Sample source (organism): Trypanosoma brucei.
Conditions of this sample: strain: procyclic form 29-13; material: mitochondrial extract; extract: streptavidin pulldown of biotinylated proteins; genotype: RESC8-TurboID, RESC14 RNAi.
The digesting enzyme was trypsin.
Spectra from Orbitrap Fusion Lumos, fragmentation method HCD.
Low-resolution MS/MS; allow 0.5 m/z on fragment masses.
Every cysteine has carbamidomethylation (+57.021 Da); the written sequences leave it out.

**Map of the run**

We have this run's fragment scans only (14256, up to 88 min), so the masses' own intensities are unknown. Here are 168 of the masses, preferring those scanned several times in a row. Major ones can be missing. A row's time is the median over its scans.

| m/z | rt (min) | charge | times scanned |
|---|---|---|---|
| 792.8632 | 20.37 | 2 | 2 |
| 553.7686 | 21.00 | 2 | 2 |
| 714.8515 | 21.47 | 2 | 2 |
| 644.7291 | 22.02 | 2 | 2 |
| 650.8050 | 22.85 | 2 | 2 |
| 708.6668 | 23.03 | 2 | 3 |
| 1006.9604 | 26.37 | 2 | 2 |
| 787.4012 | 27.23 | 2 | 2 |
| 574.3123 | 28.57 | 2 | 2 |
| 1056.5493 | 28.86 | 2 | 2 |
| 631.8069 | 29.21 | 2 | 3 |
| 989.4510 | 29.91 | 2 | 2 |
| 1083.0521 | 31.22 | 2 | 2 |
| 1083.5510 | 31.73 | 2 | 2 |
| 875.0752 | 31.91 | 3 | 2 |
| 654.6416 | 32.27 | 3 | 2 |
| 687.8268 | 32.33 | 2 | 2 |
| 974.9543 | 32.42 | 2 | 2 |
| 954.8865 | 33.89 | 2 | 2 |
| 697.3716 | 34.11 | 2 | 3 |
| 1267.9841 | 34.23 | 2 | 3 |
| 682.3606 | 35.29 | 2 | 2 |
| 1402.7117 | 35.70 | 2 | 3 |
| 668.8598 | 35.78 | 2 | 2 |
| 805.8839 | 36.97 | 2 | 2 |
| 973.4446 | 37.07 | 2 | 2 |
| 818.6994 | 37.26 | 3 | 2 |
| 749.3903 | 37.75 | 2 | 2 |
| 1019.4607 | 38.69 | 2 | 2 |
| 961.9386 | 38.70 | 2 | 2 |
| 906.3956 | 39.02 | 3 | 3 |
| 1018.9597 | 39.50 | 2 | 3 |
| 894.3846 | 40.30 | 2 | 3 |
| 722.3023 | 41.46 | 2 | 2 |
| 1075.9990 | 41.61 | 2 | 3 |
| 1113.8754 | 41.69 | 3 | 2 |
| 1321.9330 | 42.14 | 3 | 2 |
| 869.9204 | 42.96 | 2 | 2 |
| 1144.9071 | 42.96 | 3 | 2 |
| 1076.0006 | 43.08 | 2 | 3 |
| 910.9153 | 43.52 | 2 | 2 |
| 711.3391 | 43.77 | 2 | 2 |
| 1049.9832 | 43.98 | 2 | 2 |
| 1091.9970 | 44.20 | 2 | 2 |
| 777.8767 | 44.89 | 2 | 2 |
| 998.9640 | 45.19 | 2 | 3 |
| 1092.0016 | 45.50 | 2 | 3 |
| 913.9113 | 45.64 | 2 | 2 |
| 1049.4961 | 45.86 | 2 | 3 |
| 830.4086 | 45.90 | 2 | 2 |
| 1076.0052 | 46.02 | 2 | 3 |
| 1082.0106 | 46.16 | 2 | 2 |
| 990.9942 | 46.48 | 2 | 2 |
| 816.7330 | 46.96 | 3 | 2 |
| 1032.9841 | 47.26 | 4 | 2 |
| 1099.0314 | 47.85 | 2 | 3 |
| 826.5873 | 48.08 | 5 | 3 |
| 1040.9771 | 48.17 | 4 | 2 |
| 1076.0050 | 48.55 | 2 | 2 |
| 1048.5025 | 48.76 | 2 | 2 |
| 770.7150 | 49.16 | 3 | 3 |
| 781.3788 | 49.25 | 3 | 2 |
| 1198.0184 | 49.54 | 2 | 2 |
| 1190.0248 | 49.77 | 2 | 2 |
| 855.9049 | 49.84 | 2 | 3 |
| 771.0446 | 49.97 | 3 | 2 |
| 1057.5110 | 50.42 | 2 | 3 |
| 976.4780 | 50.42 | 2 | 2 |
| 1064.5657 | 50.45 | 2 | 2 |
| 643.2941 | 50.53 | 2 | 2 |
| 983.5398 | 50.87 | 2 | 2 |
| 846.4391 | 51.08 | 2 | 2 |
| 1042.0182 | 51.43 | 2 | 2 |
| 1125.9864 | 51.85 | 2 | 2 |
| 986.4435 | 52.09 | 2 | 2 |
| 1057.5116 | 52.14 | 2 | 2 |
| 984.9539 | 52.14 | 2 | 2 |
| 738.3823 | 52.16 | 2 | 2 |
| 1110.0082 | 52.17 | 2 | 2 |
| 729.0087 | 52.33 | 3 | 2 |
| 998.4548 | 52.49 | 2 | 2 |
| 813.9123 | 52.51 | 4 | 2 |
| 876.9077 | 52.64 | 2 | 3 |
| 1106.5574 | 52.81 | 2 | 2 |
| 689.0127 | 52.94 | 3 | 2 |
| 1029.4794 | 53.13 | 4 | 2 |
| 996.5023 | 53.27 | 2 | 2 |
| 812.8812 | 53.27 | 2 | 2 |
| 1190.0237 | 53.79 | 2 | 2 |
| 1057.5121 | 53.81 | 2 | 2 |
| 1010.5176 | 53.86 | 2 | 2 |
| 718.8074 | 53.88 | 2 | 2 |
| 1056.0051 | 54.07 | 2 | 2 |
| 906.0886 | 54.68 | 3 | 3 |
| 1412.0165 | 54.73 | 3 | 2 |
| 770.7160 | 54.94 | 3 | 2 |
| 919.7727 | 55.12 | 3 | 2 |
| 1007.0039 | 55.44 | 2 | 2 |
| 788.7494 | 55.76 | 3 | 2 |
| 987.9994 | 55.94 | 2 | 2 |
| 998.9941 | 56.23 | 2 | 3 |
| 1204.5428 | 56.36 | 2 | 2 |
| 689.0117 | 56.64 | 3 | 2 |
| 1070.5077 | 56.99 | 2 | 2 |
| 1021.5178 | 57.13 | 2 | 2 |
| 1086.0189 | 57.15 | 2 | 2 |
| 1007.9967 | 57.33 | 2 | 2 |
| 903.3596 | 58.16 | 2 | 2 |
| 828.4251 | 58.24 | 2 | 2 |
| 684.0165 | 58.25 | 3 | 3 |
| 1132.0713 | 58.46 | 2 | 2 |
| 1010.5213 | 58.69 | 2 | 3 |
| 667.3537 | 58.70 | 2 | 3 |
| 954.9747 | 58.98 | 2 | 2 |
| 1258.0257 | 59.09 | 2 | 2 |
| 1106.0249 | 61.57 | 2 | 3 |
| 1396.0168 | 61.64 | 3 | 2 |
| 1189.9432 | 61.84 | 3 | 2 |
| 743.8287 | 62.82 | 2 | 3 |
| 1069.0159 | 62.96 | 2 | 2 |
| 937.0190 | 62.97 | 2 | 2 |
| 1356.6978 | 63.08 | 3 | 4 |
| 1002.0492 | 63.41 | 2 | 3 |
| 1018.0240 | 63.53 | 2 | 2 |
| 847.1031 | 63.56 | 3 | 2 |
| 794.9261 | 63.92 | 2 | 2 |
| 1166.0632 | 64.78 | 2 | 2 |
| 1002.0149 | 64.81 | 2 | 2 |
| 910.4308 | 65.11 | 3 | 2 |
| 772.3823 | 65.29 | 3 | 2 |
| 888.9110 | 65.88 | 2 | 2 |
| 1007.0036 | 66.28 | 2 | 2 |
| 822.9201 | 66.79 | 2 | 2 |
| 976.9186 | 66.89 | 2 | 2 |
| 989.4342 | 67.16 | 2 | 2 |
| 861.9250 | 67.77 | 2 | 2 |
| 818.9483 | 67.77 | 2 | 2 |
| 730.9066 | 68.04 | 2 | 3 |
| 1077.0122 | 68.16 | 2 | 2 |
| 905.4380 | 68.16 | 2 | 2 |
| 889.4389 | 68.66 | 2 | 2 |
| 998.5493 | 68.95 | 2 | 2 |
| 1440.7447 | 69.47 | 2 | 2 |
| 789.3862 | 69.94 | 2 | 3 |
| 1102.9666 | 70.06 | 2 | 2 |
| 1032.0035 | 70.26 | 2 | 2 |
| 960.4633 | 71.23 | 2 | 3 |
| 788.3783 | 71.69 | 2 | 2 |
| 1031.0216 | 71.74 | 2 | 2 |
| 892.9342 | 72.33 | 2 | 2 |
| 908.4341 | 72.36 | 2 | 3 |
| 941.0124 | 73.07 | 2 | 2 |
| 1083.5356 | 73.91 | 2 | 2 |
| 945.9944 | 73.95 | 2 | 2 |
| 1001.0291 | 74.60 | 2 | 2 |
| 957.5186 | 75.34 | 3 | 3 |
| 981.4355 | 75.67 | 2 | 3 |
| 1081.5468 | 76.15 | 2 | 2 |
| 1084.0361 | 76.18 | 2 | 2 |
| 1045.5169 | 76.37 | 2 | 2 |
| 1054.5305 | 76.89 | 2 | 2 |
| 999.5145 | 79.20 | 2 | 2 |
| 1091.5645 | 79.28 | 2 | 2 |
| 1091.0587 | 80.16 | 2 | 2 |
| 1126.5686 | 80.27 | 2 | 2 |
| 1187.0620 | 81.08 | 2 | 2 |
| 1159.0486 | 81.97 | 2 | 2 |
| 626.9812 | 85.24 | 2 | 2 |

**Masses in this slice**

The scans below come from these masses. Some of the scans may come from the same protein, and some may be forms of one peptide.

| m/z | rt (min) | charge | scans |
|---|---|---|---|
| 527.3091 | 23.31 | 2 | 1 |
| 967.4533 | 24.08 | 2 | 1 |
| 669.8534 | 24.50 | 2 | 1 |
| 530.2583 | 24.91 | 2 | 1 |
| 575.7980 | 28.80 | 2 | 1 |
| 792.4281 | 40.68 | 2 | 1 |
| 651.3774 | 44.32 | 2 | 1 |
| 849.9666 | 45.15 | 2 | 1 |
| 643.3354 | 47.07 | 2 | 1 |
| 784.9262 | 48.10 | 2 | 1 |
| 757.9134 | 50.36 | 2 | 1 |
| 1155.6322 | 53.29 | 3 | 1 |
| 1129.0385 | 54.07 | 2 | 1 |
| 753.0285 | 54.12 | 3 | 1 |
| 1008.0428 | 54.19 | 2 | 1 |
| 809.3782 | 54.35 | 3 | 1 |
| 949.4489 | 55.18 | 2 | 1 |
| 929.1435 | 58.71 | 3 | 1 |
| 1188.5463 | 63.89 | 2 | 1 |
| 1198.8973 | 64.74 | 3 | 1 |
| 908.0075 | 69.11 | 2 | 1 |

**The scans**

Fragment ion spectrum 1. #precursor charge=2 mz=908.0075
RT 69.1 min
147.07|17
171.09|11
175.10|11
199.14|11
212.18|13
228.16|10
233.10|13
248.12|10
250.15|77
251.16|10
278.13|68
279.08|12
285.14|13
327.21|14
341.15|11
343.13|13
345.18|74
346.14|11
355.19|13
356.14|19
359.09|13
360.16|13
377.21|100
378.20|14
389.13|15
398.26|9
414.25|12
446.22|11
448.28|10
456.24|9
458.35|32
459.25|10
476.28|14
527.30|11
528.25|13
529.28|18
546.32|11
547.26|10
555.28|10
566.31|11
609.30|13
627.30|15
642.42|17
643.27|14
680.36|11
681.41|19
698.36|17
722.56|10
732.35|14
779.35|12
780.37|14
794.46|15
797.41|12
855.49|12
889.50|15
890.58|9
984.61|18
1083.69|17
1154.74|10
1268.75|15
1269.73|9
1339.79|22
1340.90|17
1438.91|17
Call: NYVVANAVENVLALPTK
Probability correct: 99%
Source protein: Enkurin domain-containing protein (Tb11.02.2490, Q385T0)
Peak annotations: y1 (147.07); y2 (248.12); a2 (250.15); b2 (278.13); y3-H2O (327.21); y3 (345.18); b3-NH3 (360.16); b3 (377.21); b3 isotope (378.20); a4 (448.28); y4 (458.35); b4 (476.28); b5-H2O or y5 (529.28); y6 (642.42); b7 (732.35); y8 (855.49); y9 (984.61); y10 (1083.69); y11 (1154.74); y12 (1268.75); y12 isotope (1269.73); y13 (1339.79); y13 isotope (1340.90); y14 (1438.91)

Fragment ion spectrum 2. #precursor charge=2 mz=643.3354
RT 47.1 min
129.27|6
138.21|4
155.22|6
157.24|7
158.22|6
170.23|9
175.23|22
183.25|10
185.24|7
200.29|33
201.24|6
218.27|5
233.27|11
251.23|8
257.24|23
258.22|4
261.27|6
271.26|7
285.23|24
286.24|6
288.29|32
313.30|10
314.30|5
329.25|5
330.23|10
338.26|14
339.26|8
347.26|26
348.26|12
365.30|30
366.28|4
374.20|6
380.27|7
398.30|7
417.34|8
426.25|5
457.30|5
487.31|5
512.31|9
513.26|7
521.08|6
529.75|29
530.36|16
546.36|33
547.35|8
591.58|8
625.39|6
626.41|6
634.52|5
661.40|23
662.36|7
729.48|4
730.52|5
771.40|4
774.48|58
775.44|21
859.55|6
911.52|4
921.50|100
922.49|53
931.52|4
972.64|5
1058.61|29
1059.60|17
Call: NLHFIDEELR
Probability correct: 99%
Source protein: NADH dehydrogenase [ubiquinone] 1 alpha subcomplex assembly factor 3 (Tb11.01.1500, Q383V4)
Peak annotations: y1-H2O (157.24); y1 (175.23); a2 (200.29); y2-NH3 (271.26); y2 (288.29); b5++ (313.30); b3-H2O (347.26); b3 (365.30); b3 isotope (366.28); y3 (417.34); b4 (512.31); y8++ (529.75); y4 (546.36); y4 isotope (547.35); b5 (625.39); p-H2O++ (634.52); y5 (661.40); y5 isotope (662.36); y6 (774.48); y6 isotope (775.44); y7 (921.50); y7 isotope (922.49); y8 (1058.61); y8 isotope (1059.60)

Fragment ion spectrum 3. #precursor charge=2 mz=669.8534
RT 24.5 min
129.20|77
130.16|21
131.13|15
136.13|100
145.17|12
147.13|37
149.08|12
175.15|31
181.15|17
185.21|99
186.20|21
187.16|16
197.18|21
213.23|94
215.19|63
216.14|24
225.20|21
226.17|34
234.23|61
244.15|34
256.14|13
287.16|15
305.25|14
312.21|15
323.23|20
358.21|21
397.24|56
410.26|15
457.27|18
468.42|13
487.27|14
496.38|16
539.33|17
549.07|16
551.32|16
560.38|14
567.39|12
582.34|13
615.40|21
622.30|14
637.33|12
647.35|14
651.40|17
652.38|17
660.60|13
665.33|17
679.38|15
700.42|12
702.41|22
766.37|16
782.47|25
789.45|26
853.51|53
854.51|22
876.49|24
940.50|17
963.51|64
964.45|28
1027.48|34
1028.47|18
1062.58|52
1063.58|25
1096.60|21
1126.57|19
Call: EIDKATNAVYSK
Probability correct: 99%
Source protein: Enoyl-CoA hydratase/isomerase domain-containing protein (Tb11.01.1910, Q383R4)
Peak annotations: y1-H2O (129.20); immonium Y (136.13); y1 (147.13); a2 (215.19); b2-H2O (225.20); y2 (234.23); b3 (358.21); y3 (397.24); y4 (496.38); b5-H2O (539.33); y10++ (549.07); y5 (567.39); y7 (782.47); y8 (853.51); y8 isotope (854.51); y10 (1096.60)

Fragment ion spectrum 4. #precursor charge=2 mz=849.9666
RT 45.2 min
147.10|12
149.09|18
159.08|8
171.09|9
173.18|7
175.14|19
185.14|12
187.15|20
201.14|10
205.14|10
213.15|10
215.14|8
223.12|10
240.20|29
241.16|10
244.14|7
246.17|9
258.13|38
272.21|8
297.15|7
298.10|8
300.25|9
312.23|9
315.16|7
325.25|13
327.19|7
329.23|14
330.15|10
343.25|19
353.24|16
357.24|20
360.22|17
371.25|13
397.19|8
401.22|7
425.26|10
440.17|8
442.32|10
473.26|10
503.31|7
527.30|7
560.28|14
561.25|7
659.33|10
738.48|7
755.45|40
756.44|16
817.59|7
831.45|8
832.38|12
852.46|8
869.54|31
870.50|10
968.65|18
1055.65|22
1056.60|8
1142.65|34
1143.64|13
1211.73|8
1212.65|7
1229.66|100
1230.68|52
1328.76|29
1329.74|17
Call: IGSLVSSSVNPNAIGQR
Probability correct: 99%
Source protein: Heat shock 70 kDa protein, putative (Tb07.29K4.60, Q57VU9)
Peak annotations: b2 (171.09); y1 (175.14); b3-H2O (240.20); b3 (258.13); a4 or y3-NH3 (343.25); b4-H2O (353.24); y3 (360.22); b4 (371.25); a5 (442.32); y4 (473.26); y5-NH3 (527.30); y7-NH3 (738.48); y7 (755.45); y7 isotope (756.44); y8-NH3 (852.46); y8 (869.54); y8 isotope (870.50); y9 (968.65); y10 (1055.65); y10 isotope (1056.60); y11 (1142.65); y11 isotope (1143.64); y12-H2O (1211.73); y12 (1229.66); y12 isotope (1230.68); y13 (1328.76); y13 isotope (1329.74)

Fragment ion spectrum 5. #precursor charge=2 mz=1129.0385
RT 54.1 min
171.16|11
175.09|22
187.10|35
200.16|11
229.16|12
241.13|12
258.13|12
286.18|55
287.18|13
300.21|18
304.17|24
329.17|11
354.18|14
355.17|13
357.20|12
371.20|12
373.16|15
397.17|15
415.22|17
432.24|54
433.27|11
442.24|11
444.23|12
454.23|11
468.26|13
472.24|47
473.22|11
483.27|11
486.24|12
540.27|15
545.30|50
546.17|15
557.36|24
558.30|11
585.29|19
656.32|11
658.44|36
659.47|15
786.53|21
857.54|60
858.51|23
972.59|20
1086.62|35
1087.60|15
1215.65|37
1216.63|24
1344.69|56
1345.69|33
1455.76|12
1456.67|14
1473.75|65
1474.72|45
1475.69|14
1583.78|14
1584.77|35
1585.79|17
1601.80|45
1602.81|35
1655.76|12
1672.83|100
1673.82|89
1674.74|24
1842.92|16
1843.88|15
Call: DAVEGIAQEEENDAQLLQER
Probability correct: 99%
Source protein: Enoyl-CoA hydratase/isomerase domain-containing protein (Tb11.01.1910, Q383R4)
Peak annotations: y1 (175.09); b2 (187.10); a3 (258.13); b3 (286.18); y2 (304.17); b4-H2O (397.17); b4 (415.22); y3 (432.24); y3 isotope (433.27); a5 (444.23); b5-H2O (454.23); b5 (472.24); b5 isotope (473.22); y4 (545.30); y4 isotope (546.17); a6 (557.36); b6 (585.29); b7 (656.32); y5 (658.44); y5 isotope (659.47); y6 (786.53); y7 (857.54); y7 isotope (858.51); y8 (972.59); y9 (1086.62); y9 isotope (1087.60); y10 (1215.65); y10 isotope (1216.63); y11 (1344.69); y11 isotope (1345.69); y12-H2O (1455.76); y12-NH3 (1456.67); y12 (1473.75); y12 isotope (1474.72); y13-H2O (1583.78); y13-NH3 (1584.77); y13-NH3 isotope (1585.79); y13 (1601.80); y13 isotope (1602.81); y14-NH3 (1655.76); y14 (1672.83); y14 isotope (1673.82); y16 (1842.92); y16 isotope (1843.88)

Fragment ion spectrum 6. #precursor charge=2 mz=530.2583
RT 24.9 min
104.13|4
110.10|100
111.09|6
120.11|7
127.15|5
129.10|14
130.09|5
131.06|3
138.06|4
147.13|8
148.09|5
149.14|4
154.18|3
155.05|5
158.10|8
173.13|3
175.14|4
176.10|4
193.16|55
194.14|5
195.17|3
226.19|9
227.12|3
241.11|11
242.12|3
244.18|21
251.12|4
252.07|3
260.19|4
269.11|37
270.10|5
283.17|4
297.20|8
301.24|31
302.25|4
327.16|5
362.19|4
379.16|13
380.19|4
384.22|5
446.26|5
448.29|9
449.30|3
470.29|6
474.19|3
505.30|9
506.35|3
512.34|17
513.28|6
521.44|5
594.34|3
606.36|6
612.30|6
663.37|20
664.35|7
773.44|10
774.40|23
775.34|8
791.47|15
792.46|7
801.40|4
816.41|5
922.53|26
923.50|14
Call: HMQGTGFGPK
Probability correct: 99%
Source protein: NADH dehydrogenase [ubiquinone] 1 alpha subcomplex assembly factor 3 (Tb11.01.1500, Q383V4)
Peak annotations: immonium M (104.13); immonium F (120.11); y1-H2O (129.10); y1 (147.13); y2-H2O (226.19); a2 (241.11); y2 (244.18); b2-H2O (251.12); b2 (269.11); y3-H2O (283.17); y3 (301.24); b3-H2O (379.16); y4 (448.29); y4 isotope (449.30); y5 (505.30); y5 isotope (506.35); b6-H2O (594.34); y6 (606.36); b6 (612.30); y7 (663.37); y7 isotope (664.35); y8-H2O (773.44); y8-NH3 (774.40); y8-NH3 isotope (775.34); y8 (791.47); y8 isotope (792.46); b8 (816.41); y9 (922.53); y9 isotope (923.50)

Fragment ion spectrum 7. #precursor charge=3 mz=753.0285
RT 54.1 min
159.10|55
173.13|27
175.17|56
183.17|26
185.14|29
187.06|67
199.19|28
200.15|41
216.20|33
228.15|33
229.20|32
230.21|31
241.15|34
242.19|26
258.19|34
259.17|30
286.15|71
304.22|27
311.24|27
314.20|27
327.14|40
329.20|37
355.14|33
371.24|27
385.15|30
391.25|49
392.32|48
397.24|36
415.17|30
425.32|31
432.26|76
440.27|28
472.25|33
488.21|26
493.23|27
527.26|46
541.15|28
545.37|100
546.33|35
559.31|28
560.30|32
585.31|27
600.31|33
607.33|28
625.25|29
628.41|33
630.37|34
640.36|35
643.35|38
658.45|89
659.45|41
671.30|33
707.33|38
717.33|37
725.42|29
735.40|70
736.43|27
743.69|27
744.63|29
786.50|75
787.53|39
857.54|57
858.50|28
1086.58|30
The same neutral mass as scan 5, at another charge and at about the same time. Recurring here: that scan's y1, y2, y3, y4, y5, y6, y7 and y9.
Call: DAVEGIAQEEENDAQLLQER
Probability correct: 99%
Source protein: Enoyl-CoA hydratase/isomerase domain-containing protein (Tb11.01.1910, Q383R4)
Peak annotations: a2 (159.10); y1 (175.17); b2 (187.06); a3 (258.19); b3 (286.15); y2 (304.22); b4-H2O (397.24); b4 (415.17); y3 (432.26); b5 (472.25); y4 (545.37); y4 isotope (546.33); b6 (585.31); b12++ (643.35); y5 (658.45); y5 isotope (659.45); y6 (786.50); y6 isotope (787.53); y7 (857.54); y7 isotope (858.50); y9 (1086.58)

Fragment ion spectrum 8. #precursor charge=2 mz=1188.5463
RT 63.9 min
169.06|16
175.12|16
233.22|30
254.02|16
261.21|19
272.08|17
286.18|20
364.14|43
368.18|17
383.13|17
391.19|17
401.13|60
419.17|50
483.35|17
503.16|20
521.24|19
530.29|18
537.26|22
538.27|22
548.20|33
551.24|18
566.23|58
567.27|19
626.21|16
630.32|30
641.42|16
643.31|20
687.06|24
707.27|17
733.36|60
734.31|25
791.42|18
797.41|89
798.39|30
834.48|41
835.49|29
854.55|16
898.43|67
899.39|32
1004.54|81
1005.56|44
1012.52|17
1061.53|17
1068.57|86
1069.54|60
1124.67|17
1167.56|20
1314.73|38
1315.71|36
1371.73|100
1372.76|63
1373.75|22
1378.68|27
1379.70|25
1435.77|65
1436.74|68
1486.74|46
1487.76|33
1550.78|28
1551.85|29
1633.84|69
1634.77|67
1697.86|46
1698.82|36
Call: DSSEFIFDGPNVGITPYGGM[+15.9949]TR
Probability correct: 99%
Source protein: Enoyl-CoA hydratase/isomerase domain-containing protein (Tb11.01.1910, Q383R4)
Peak annotations: y1 or a2 (175.12); b3-H2O (272.08); a4 (391.19); b4-H2O (401.13); b4 (419.17); y5 (537.26); a5 (538.27); b5-H2O (548.20); b5 (566.23); b5 isotope (567.27); y12++ (641.42); y7 (797.41); y7 isotope (798.39); y8 (898.43); y8 isotope (899.39); y10 (1068.57); y10 isotope (1069.54); y11 (1167.56); y13 (1378.68); y13 isotope (1379.70); y14 (1435.77); y14 isotope (1436.74); y15 (1550.78); y15 isotope (1551.85); y16 (1697.86); y16 isotope (1698.82)

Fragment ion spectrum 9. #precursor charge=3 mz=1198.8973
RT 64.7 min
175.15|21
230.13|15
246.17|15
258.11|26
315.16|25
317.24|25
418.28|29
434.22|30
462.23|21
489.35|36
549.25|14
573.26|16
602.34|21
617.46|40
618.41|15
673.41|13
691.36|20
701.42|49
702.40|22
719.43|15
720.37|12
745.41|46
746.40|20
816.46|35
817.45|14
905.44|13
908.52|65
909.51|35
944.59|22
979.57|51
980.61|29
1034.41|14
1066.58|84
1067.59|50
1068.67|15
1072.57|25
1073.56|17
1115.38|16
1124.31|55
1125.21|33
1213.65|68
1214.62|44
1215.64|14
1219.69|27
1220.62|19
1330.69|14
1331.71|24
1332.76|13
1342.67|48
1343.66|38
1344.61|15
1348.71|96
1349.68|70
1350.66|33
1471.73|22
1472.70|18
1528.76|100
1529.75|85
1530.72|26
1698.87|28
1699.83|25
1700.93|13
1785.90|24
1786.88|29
Call: KGDTSLVDQQFEPCGFSGLGEEFSAYQQATAAR
Probability correct: 99%
Source protein: GTP-binding protein, putative (Tb10.6k15.3230, Q38AM0)
Peak annotations: y1 (175.15); y2 (246.17); y3 (317.24); y4 (418.28); y5 (489.35); b6 (602.34); y6 (617.46); y6 isotope (618.41); a7 (673.41); b7 (701.42); b7 isotope (702.40); y7 (745.41); y7 isotope (746.40); b8 (816.46); b8 isotope (817.45); b16++ (905.44); y8 (908.52); y8 isotope (909.51); b9 (944.59); y9 (979.57); y9 isotope (980.61); b19++ (1034.41); y10 (1066.58); y10 isotope (1067.59); b10 (1072.57); b10 isotope (1073.56); y21++ (1124.31); y11 (1213.65); y11 isotope (1214.62); b11 (1219.69); b11 isotope (1220.62); b12-H2O (1330.69); b12-NH3 (1331.71); b12-NH3 isotope (1332.76); y12 (1342.67); y12 isotope (1343.66); b12 (1348.71); b12 isotope (1349.68); y13 (1471.73); y13 isotope (1472.70); y14 (1528.76); y14 isotope (1529.75); y16 (1698.87); y16 isotope (1699.83); y17 (1785.90); y17 isotope (1786.88)

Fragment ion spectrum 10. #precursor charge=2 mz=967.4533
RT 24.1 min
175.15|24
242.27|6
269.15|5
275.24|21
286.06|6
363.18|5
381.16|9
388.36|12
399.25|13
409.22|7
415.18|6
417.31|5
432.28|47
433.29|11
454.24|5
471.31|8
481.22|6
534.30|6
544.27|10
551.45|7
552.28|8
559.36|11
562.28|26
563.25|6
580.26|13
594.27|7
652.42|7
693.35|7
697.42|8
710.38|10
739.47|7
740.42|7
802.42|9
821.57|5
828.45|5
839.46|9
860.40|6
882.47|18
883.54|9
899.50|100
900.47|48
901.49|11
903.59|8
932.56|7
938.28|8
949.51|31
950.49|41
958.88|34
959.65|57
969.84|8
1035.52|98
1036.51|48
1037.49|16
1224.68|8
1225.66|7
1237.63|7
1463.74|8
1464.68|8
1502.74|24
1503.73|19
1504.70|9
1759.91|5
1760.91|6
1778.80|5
Call: REGKPESDPVEYDQER
Probability correct: 99%
Source protein: NADH dehydrogenase [ubiquinone] 1 alpha subcomplex assembly factor 3 (Tb11.01.1500, Q383V4)
Peak annotations: y1 (175.15); b2-NH3 (269.15); y3-NH3 (415.18); y3 (432.28); y3 isotope (433.29); b4-NH3 (454.24); b4 (471.31); b5-NH3 (551.45); y5-NH3 (693.35); b6 (697.42); y5 (710.38); y6 (839.46); b8-NH3 (882.47); b8-NH3 isotope (883.54); b8 (899.50); b8 isotope (900.47); p-H2O++ (958.88); y8 (1035.52); y8 isotope (1036.51); b11 (1224.68); b11 isotope (1225.66); y10 (1237.63); y12 (1463.74); y12 isotope (1464.68); b13 (1502.74); b13 isotope (1503.73); y15-NH3 (1760.91)

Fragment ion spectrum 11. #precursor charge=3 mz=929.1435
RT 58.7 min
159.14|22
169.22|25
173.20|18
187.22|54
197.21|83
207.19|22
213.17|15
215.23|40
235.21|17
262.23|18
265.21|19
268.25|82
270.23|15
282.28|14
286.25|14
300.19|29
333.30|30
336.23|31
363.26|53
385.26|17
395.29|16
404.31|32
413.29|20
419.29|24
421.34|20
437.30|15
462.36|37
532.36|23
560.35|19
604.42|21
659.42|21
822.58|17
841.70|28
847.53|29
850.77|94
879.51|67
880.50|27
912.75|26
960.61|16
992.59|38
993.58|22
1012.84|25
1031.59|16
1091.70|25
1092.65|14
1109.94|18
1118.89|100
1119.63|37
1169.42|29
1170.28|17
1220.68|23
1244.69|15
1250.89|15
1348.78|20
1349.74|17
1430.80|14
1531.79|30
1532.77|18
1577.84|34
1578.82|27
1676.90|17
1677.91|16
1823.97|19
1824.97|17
Call: ITAYTPDSIFVNDKEVIGSCIVTDK
Probability correct: 99%
Source protein: NADH dehydrogenase [ubiquinone] 1 alpha subcomplex assembly factor 3 (Tb11.01.1500, Q383V4)
Peak annotations: a2 (187.22); b2-H2O (197.21); b2 (215.23); y2 (262.23); b3-H2O (268.25); b3 (286.25); y3 (363.26); a4 (421.34); y4 (462.36); b5-H2O (532.36); y7 (822.58); y8 (879.51); y8 isotope (880.50); y16++ (912.75); y9 (992.59); y9 isotope (993.58); y18++ (1012.84); y10 (1091.70); y10 isotope (1092.65); y20++ (1118.89); y21++ (1169.42); y11 (1220.68); y22++ (1250.89); y12 (1348.78); y12 isotope (1349.74); y14 (1577.84); y14 isotope (1578.82); y15 (1676.90); y15 isotope (1677.91); y16 (1823.97); y16 isotope (1824.97)

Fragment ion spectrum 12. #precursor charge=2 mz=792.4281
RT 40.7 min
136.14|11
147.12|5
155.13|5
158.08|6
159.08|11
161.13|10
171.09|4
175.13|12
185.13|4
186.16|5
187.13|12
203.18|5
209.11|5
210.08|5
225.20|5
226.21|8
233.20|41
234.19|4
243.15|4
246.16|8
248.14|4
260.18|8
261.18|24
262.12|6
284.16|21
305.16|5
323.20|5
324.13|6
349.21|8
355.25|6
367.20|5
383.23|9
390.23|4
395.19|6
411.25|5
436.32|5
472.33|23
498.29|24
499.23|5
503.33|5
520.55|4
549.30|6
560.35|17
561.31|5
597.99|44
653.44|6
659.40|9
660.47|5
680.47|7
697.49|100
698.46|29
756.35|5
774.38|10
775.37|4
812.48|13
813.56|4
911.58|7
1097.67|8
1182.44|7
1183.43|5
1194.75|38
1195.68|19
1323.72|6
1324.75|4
Call: FLEPGEVDPKPISR
Probability correct: 99%
Source protein: Uncharacterized protein (Tb11.02.3180, Q385L8)
Peak annotations: y1-NH3 (158.08); y1 (175.13); a2 (233.20); b2-H2O (243.15); b2 (261.18); b3 (390.23); y4 (472.33); y10++ (549.30); y11++ (597.99); y6-NH3 (680.47); y6 (697.49); y6 isotope (698.46); y7 (812.48); y7 isotope (813.56); y8 (911.58); y10 (1097.67); y11 (1194.75); y11 isotope (1195.68); y12 (1323.72); y12 isotope (1324.75)

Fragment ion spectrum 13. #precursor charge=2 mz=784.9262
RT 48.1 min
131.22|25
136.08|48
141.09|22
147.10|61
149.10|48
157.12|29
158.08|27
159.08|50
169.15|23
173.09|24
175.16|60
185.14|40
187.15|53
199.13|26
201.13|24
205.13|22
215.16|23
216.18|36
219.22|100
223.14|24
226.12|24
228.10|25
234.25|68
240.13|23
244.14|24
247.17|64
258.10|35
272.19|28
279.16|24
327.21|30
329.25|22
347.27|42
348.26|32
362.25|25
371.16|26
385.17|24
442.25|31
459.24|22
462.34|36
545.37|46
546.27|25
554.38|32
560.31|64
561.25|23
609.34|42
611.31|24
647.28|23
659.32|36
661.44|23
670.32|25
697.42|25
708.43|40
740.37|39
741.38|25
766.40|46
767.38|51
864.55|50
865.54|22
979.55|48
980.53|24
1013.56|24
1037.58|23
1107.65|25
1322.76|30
Call: FVTNKDGVVFDLSK
Probability correct: 99%
Source protein: NADH dehydrogenase [ubiquinone] 1 alpha subcomplex assembly factor 3 (Tb11.01.1500, Q383V4)
Peak annotations: y1 (147.10); a2 (219.22); y2 (234.25); b2 (247.17); y3-H2O (329.25); y3 (347.27); y4 (462.34); y10++ or b10++ (554.38); y5 (609.34); y11++ (611.31); y6 (708.43); y8 (864.55); y8 isotope (865.54); y9 (979.55); y9 isotope (980.53); y10 or b10 (1107.65); y12 (1322.76)

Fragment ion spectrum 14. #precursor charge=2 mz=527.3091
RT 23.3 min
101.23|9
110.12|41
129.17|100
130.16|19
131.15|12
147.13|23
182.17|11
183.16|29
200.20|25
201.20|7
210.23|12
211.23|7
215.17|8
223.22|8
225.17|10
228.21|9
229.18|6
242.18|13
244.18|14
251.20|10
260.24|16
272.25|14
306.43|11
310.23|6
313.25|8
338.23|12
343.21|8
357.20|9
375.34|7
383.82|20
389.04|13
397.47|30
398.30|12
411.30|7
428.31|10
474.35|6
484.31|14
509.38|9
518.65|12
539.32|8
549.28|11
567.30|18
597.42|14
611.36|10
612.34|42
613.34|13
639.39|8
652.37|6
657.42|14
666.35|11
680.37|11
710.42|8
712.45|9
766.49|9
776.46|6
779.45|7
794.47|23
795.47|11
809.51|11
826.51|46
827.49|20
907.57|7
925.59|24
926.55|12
Call: KVNDLSHIK
Probability correct: 99%
Source protein: GTP-binding protein, putative (Tb10.6k15.3230, Q38AM0)
Peak annotations: a1 (101.23); immonium H (110.12); y1-H2O (129.17); y1 (147.13); a2 (200.20); b2-H2O (210.23); b2 (228.21); y2 (260.24); y4 (484.31); p-H2O++ (518.65); y5 (597.42); b6-H2O (639.39); b6 (657.42); y6 (712.45); a7 (766.49); b7-H2O (776.46); b7 (794.47); b7 isotope (795.47); y7-NH3 (809.51); y7 (826.51); y7 isotope (827.49); y8 (925.59); y8 isotope (926.55)

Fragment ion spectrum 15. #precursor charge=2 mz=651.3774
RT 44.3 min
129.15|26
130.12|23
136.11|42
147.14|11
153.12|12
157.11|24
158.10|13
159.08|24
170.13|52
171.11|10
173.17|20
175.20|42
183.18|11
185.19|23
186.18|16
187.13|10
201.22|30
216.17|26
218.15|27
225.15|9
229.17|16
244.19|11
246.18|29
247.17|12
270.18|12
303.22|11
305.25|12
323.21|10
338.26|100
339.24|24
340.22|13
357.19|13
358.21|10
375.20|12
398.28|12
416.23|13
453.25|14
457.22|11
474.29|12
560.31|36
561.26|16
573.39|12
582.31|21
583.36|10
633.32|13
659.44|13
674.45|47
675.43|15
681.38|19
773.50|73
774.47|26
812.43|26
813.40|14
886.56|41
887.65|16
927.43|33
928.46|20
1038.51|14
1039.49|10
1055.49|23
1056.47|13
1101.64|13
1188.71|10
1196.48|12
Call: LSSQIVTVEAVR
Probability correct: 99%
Source protein: Uncharacterized protein (Tb05.6E7.450, Q57UA2)
Peak annotations: y1-H2O (157.11); a2 (173.17); y1 (175.20); b2-H2O (183.18); b2 (201.22); b3-H2O (270.18); b4-H2O (398.28); b4 (416.23); y4 (474.29); y5 (573.39); y6 (674.45); y6 isotope (675.43); y7 (773.50); y7 isotope (774.47); y8 (886.56); y8 isotope (887.65); y10 (1101.64); y11 (1188.71)

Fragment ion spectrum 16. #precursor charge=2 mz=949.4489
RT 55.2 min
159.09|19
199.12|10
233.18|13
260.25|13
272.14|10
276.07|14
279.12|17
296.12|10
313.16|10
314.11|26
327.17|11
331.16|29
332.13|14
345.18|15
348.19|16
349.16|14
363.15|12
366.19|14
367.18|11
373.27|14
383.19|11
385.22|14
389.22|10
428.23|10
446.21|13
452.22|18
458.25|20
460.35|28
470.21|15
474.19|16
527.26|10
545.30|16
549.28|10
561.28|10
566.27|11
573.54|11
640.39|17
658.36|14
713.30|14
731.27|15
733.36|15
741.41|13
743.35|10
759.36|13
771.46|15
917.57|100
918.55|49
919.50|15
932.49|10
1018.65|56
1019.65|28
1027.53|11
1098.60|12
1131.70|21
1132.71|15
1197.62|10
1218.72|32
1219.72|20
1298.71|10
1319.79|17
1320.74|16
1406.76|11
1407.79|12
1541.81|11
Call: ESDCSTSLTPSCLSLLK
Probability correct: 99%
Source protein: RNA pseudouridylate synthase protein, putative (Tb09.160.5220, Q38EM9)
Peak annotations: b2-H2O (199.12); y2 (260.25); b3-H2O (314.11); b3 (332.13); y3 (373.27); y4 (460.35); b4-H2O (474.19); b5-H2O (561.28); y5 (573.54); y6 (733.36); y8 (917.57); y8 isotope (918.55); y9 (1018.65); y9 isotope (1019.65); y10 (1131.70); y10 isotope (1132.71); y11 (1218.72); y11 isotope (1219.72); y12 (1319.79); y12 isotope (1320.74); y13 (1406.76)

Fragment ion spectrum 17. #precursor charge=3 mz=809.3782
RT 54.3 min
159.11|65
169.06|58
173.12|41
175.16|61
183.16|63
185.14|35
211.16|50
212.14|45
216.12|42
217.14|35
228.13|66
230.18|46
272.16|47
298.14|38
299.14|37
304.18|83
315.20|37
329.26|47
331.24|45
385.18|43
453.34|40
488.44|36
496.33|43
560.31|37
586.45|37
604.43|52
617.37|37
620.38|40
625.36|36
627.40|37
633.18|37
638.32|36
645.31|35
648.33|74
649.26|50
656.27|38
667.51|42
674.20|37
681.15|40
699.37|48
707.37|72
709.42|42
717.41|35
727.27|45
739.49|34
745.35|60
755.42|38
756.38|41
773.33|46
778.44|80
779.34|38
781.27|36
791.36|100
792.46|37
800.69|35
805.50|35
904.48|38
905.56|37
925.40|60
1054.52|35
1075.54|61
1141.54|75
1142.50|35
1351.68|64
Call: YYIHAPCVAPLSEFASNSDER
Probability correct: 99%
Source protein: Uncharacterized protein (Tb05.6E7.450, Q57UA2)
Peak annotations: y1 (175.16); y2 (304.18); b7++ (453.34); y5 (620.38); b5 (648.33); y6 (707.37); b6 (745.35); y7 (778.44); y7 isotope (779.34); y8 (925.40); y9 (1054.52); b9 (1075.54); y10 (1141.54); y10 isotope (1142.50); y12 (1351.68)

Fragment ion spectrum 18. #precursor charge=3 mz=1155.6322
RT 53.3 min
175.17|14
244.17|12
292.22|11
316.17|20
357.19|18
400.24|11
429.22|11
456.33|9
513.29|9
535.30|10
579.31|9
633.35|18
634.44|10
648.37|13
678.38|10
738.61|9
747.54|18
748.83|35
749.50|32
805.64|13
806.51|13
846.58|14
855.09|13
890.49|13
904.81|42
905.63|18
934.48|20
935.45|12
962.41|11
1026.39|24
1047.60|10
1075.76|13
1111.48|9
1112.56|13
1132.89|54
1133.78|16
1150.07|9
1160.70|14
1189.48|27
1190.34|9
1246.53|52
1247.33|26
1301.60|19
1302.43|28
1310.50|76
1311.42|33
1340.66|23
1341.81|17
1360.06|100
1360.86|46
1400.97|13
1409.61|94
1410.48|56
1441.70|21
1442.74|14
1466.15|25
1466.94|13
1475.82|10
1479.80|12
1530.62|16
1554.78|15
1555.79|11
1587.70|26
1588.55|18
Call: YKNEIVVQNINVQDVVIPASESRPEQIVQR
Probability correct: 99%
Source protein: KOW domain-containing protein (Tb03.30P12.320, Q57ZE0)
Peak annotations: y1 (175.17); b2 (292.22); y8++ (513.29); b4 (535.30); b5 (648.37); b6 (747.54); y13++ (748.83); y14++ (805.64); y15++ (855.09); y16++ (904.81); y17++ (962.41); y18++ (1026.39); y19++ (1075.76); y9 or b20++ (1112.56); y20++ (1132.89); y21++ (1189.48); y22++ (1246.53); y23++ (1310.50); y24++ (1360.06); y25++ (1409.61); y26++ (1466.15); b26++ (1475.82); y13-NH3 (1479.80); y27++ (1530.62); y28++ (1587.70)

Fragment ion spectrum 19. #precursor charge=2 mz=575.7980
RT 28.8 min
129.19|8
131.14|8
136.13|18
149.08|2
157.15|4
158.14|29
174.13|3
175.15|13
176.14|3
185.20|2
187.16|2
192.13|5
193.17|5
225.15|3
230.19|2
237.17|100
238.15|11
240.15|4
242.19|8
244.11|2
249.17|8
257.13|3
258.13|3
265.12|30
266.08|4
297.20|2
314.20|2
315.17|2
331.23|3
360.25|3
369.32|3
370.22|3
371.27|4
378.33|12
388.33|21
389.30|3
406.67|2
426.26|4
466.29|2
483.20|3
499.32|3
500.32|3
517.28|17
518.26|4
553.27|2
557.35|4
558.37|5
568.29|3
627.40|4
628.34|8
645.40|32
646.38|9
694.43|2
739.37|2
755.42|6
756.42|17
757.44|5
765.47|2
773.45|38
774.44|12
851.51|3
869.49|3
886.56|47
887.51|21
Call: TYLQQEGGVR
Probability correct: 99%
Source protein: NADH dehydrogenase [ubiquinone] 1 alpha subcomplex assembly factor 3 (Tb11.01.1500, Q383V4)
Peak annotations: immonium Y (136.13); y1-H2O (157.15); y1-NH3 (158.14); y1 (175.15); a2 (237.17); b2 (265.12); y3 (331.23); b3-H2O (360.25); y4-NH3 (371.27); b3 (378.33); y4 (388.33); y4 isotope (389.30); y5-H2O (499.32); y5-NH3 (500.32); y5 (517.28); y5 isotope (518.26); y6-H2O (627.40); y6-NH3 (628.34); y6 (645.40); y6 isotope (646.38); y7-H2O (755.42); y7-NH3 (756.42); y7-NH3 isotope (757.44); y7 (773.45); y7 isotope (774.44); y8-NH3 (869.49); y8 (886.56); y8 isotope (887.51)

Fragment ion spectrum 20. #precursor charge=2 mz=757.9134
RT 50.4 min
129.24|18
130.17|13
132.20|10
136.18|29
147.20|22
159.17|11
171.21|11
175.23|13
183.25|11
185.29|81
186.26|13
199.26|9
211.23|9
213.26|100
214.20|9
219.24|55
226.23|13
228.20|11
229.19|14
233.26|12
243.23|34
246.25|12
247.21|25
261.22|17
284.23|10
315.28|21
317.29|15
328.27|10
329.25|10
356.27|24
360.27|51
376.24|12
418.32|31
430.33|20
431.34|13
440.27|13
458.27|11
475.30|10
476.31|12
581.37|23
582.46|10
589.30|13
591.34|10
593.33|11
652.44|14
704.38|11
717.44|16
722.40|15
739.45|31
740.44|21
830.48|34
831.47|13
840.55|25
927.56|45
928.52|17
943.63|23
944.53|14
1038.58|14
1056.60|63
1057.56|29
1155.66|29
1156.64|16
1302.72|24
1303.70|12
Call: VLFVESTSAYTAVK
Probability correct: 99%
Source protein: Long-chain-fatty acid-CoA ligase protein, putative (Tb11.02.2070, Q385W8)
Peak annotations: y1-H2O (129.24); immonium Y (136.18); y1 (147.20); a2 (185.29); b2 (213.26); y2-H2O (228.20); y2-NH3 (229.19); y2 (246.25); y3 (317.29); b3 (360.27); y4 (418.32); y5 (581.37); y5 isotope (582.46); y6 (652.44); y7-NH3 (722.40); y7 (739.45); y8 (840.55); y9 (927.56); y9 isotope (928.52); y10-H2O (1038.58); y10 (1056.60); y10 isotope (1057.56); y11 (1155.66); y11 isotope (1156.64); y12 (1302.72); y12 isotope (1303.70)

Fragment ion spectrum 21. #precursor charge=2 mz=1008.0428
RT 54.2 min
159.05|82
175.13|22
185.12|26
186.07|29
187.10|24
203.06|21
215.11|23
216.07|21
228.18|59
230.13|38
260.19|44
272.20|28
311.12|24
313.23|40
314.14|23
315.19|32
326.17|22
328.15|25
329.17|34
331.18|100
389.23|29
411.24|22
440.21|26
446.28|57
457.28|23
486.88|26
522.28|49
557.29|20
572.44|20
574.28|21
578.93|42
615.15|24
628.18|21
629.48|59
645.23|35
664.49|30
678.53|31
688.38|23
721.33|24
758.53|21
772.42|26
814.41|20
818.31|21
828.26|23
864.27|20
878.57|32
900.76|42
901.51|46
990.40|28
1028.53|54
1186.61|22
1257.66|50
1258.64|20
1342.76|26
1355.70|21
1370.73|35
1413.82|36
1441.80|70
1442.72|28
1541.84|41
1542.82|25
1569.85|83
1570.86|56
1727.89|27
Call: ITPGYRPQDSAALAQWLK
Probability correct: 99%
Source protein: NADH dehydrogenase [ubiquinone] 1 alpha subcomplex assembly factor 3 (Tb11.01.1500, Q383V4)
Peak annotations: immonium W (159.05); b2 (215.11); y2 (260.19); y3 (446.28); y4-NH3 (557.29); y4 (574.28); b12++ (629.48); y5 (645.23); y12++ (664.49); b6 (688.38); y6 (758.53); b16++ (878.57); b9 (1028.53); b11 (1186.61); b12 (1257.66); b12 isotope (1258.64); a13 (1342.76); b13 (1370.73); b14 (1441.80); b14 isotope (1442.72); b15 (1569.85); b15 isotope (1570.86); a16 (1727.89)

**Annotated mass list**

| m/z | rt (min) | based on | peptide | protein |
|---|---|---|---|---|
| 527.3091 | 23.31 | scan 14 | KVNDLSHIK | GTP-binding protein, putative (Q38AM0) |
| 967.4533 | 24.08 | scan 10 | REGKPESDPVEYDQER | NADH dehydrogenase [ubiquinone] 1 alpha subcomplex assembly factor 3 (Q383V4) |
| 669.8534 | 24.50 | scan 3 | EIDKATNAVYSK | Enoyl-CoA hydratase/isomerase domain-containing protein (Q383R4) |
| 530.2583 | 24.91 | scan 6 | HMQGTGFGPK | NADH dehydrogenase [ubiquinone] 1 alpha subcomplex assembly factor 3 (Q383V4) |
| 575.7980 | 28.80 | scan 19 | TYLQQEGGVR | NADH dehydrogenase [ubiquinone] 1 alpha subcomplex assembly factor 3 (Q383V4) |
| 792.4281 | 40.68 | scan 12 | FLEPGEVDPKPISR | Uncharacterized protein (Q385L8) |
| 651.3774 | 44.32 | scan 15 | LSSQIVTVEAVR | Tb05.6E7.450 |
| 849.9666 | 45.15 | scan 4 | IGSLVSSSVNPNAIGQR | Tb07.29K4.60 |
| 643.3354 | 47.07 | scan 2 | NLHFIDEELR | NADH dehydrogenase [ubiquinone] 1 alpha subcomplex assembly factor 3 (Q383V4) |
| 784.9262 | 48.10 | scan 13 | FVTNKDGVVFDLSK | NADH dehydrogenase [ubiquinone] 1 alpha subcomplex assembly factor 3 (Q383V4) |
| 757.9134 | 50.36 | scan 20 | VLFVESTSAYTAVK | Long-chain-fatty acid-CoA ligase protein, putative (Q385W8) |
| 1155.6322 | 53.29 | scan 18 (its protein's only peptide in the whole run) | YKNEIVVQNINVQDVVIPASESRPEQIVQR | Tb03.30P12.320 (rests on one peptide) |
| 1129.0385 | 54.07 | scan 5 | DAVEGIAQEEENDAQLLQER | Enoyl-CoA hydratase/isomerase domain-containing protein (Q383R4) |
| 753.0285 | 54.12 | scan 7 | DAVEGIAQEEENDAQLLQER | Enoyl-CoA hydratase/isomerase domain-containing protein (Q383R4) |
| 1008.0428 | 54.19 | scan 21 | ITPGYRPQDSAALAQWLK | NADH dehydrogenase [ubiquinone] 1 alpha subcomplex assembly factor 3 (Q383V4) |
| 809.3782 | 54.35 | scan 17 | YYIHAPCVAPLSEFASNSDER | Tb05.6E7.450 |
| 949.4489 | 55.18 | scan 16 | ESDCSTSLTPSCLSLLK | RNA pseudouridylate synthase protein, putative (Q38EM9) |
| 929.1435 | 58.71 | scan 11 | ITAYTPDSIFVNDKEVIGSCIVTDK | NADH dehydrogenase [ubiquinone] 1 alpha subcomplex assembly factor 3 (Q383V4) |
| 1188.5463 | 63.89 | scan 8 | DSSEFIFDGPNVGITPYGGM[+15.9949]TR | Enoyl-CoA hydratase/isomerase domain-containing protein (Q383R4) |
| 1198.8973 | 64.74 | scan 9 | KGDTSLVDQQFEPCGFSGLGEEFSAYQQATAAR | GTP-binding protein, putative (Q38AM0) |
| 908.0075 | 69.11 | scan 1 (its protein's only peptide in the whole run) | NYVVANAVENVLALPTK | Enkurin domain-containing protein (Q385T0) (rests on one peptide) |

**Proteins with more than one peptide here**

- Scans 2, 6, 10, 11, 13, 19 and 21: 7 peptides of NADH dehydrogenase [ubiquinone] 1 alpha subcomplex assembly factor 3 (Tb11.01.1500, Q383V4). These scans cover residues 54-63, 192-209, 262-286, 324-333, 423-432 and 573-602 of its 629 residues.
- Scans 3, 5, 7 and 8: 3 peptides of Enoyl-CoA hydratase/isomerase domain-containing protein (Tb11.01.1910, Q383R4). These scans cover residues 281-292, 432-453 and 1052-1071 of its 1211 residues.
- Scans 9 and 14: 2 peptides of GTP-binding protein, putative (Tb10.6k15.3230, Q38AM0). These scans cover residues 66-74 and 408-440 of its 472 residues.
- Scans 15 and 17: 2 peptides of Uncharacterized protein (Tb05.6E7.450, Q57UA2). These scans cover residues 113-124 and 195-215 of its 270 residues.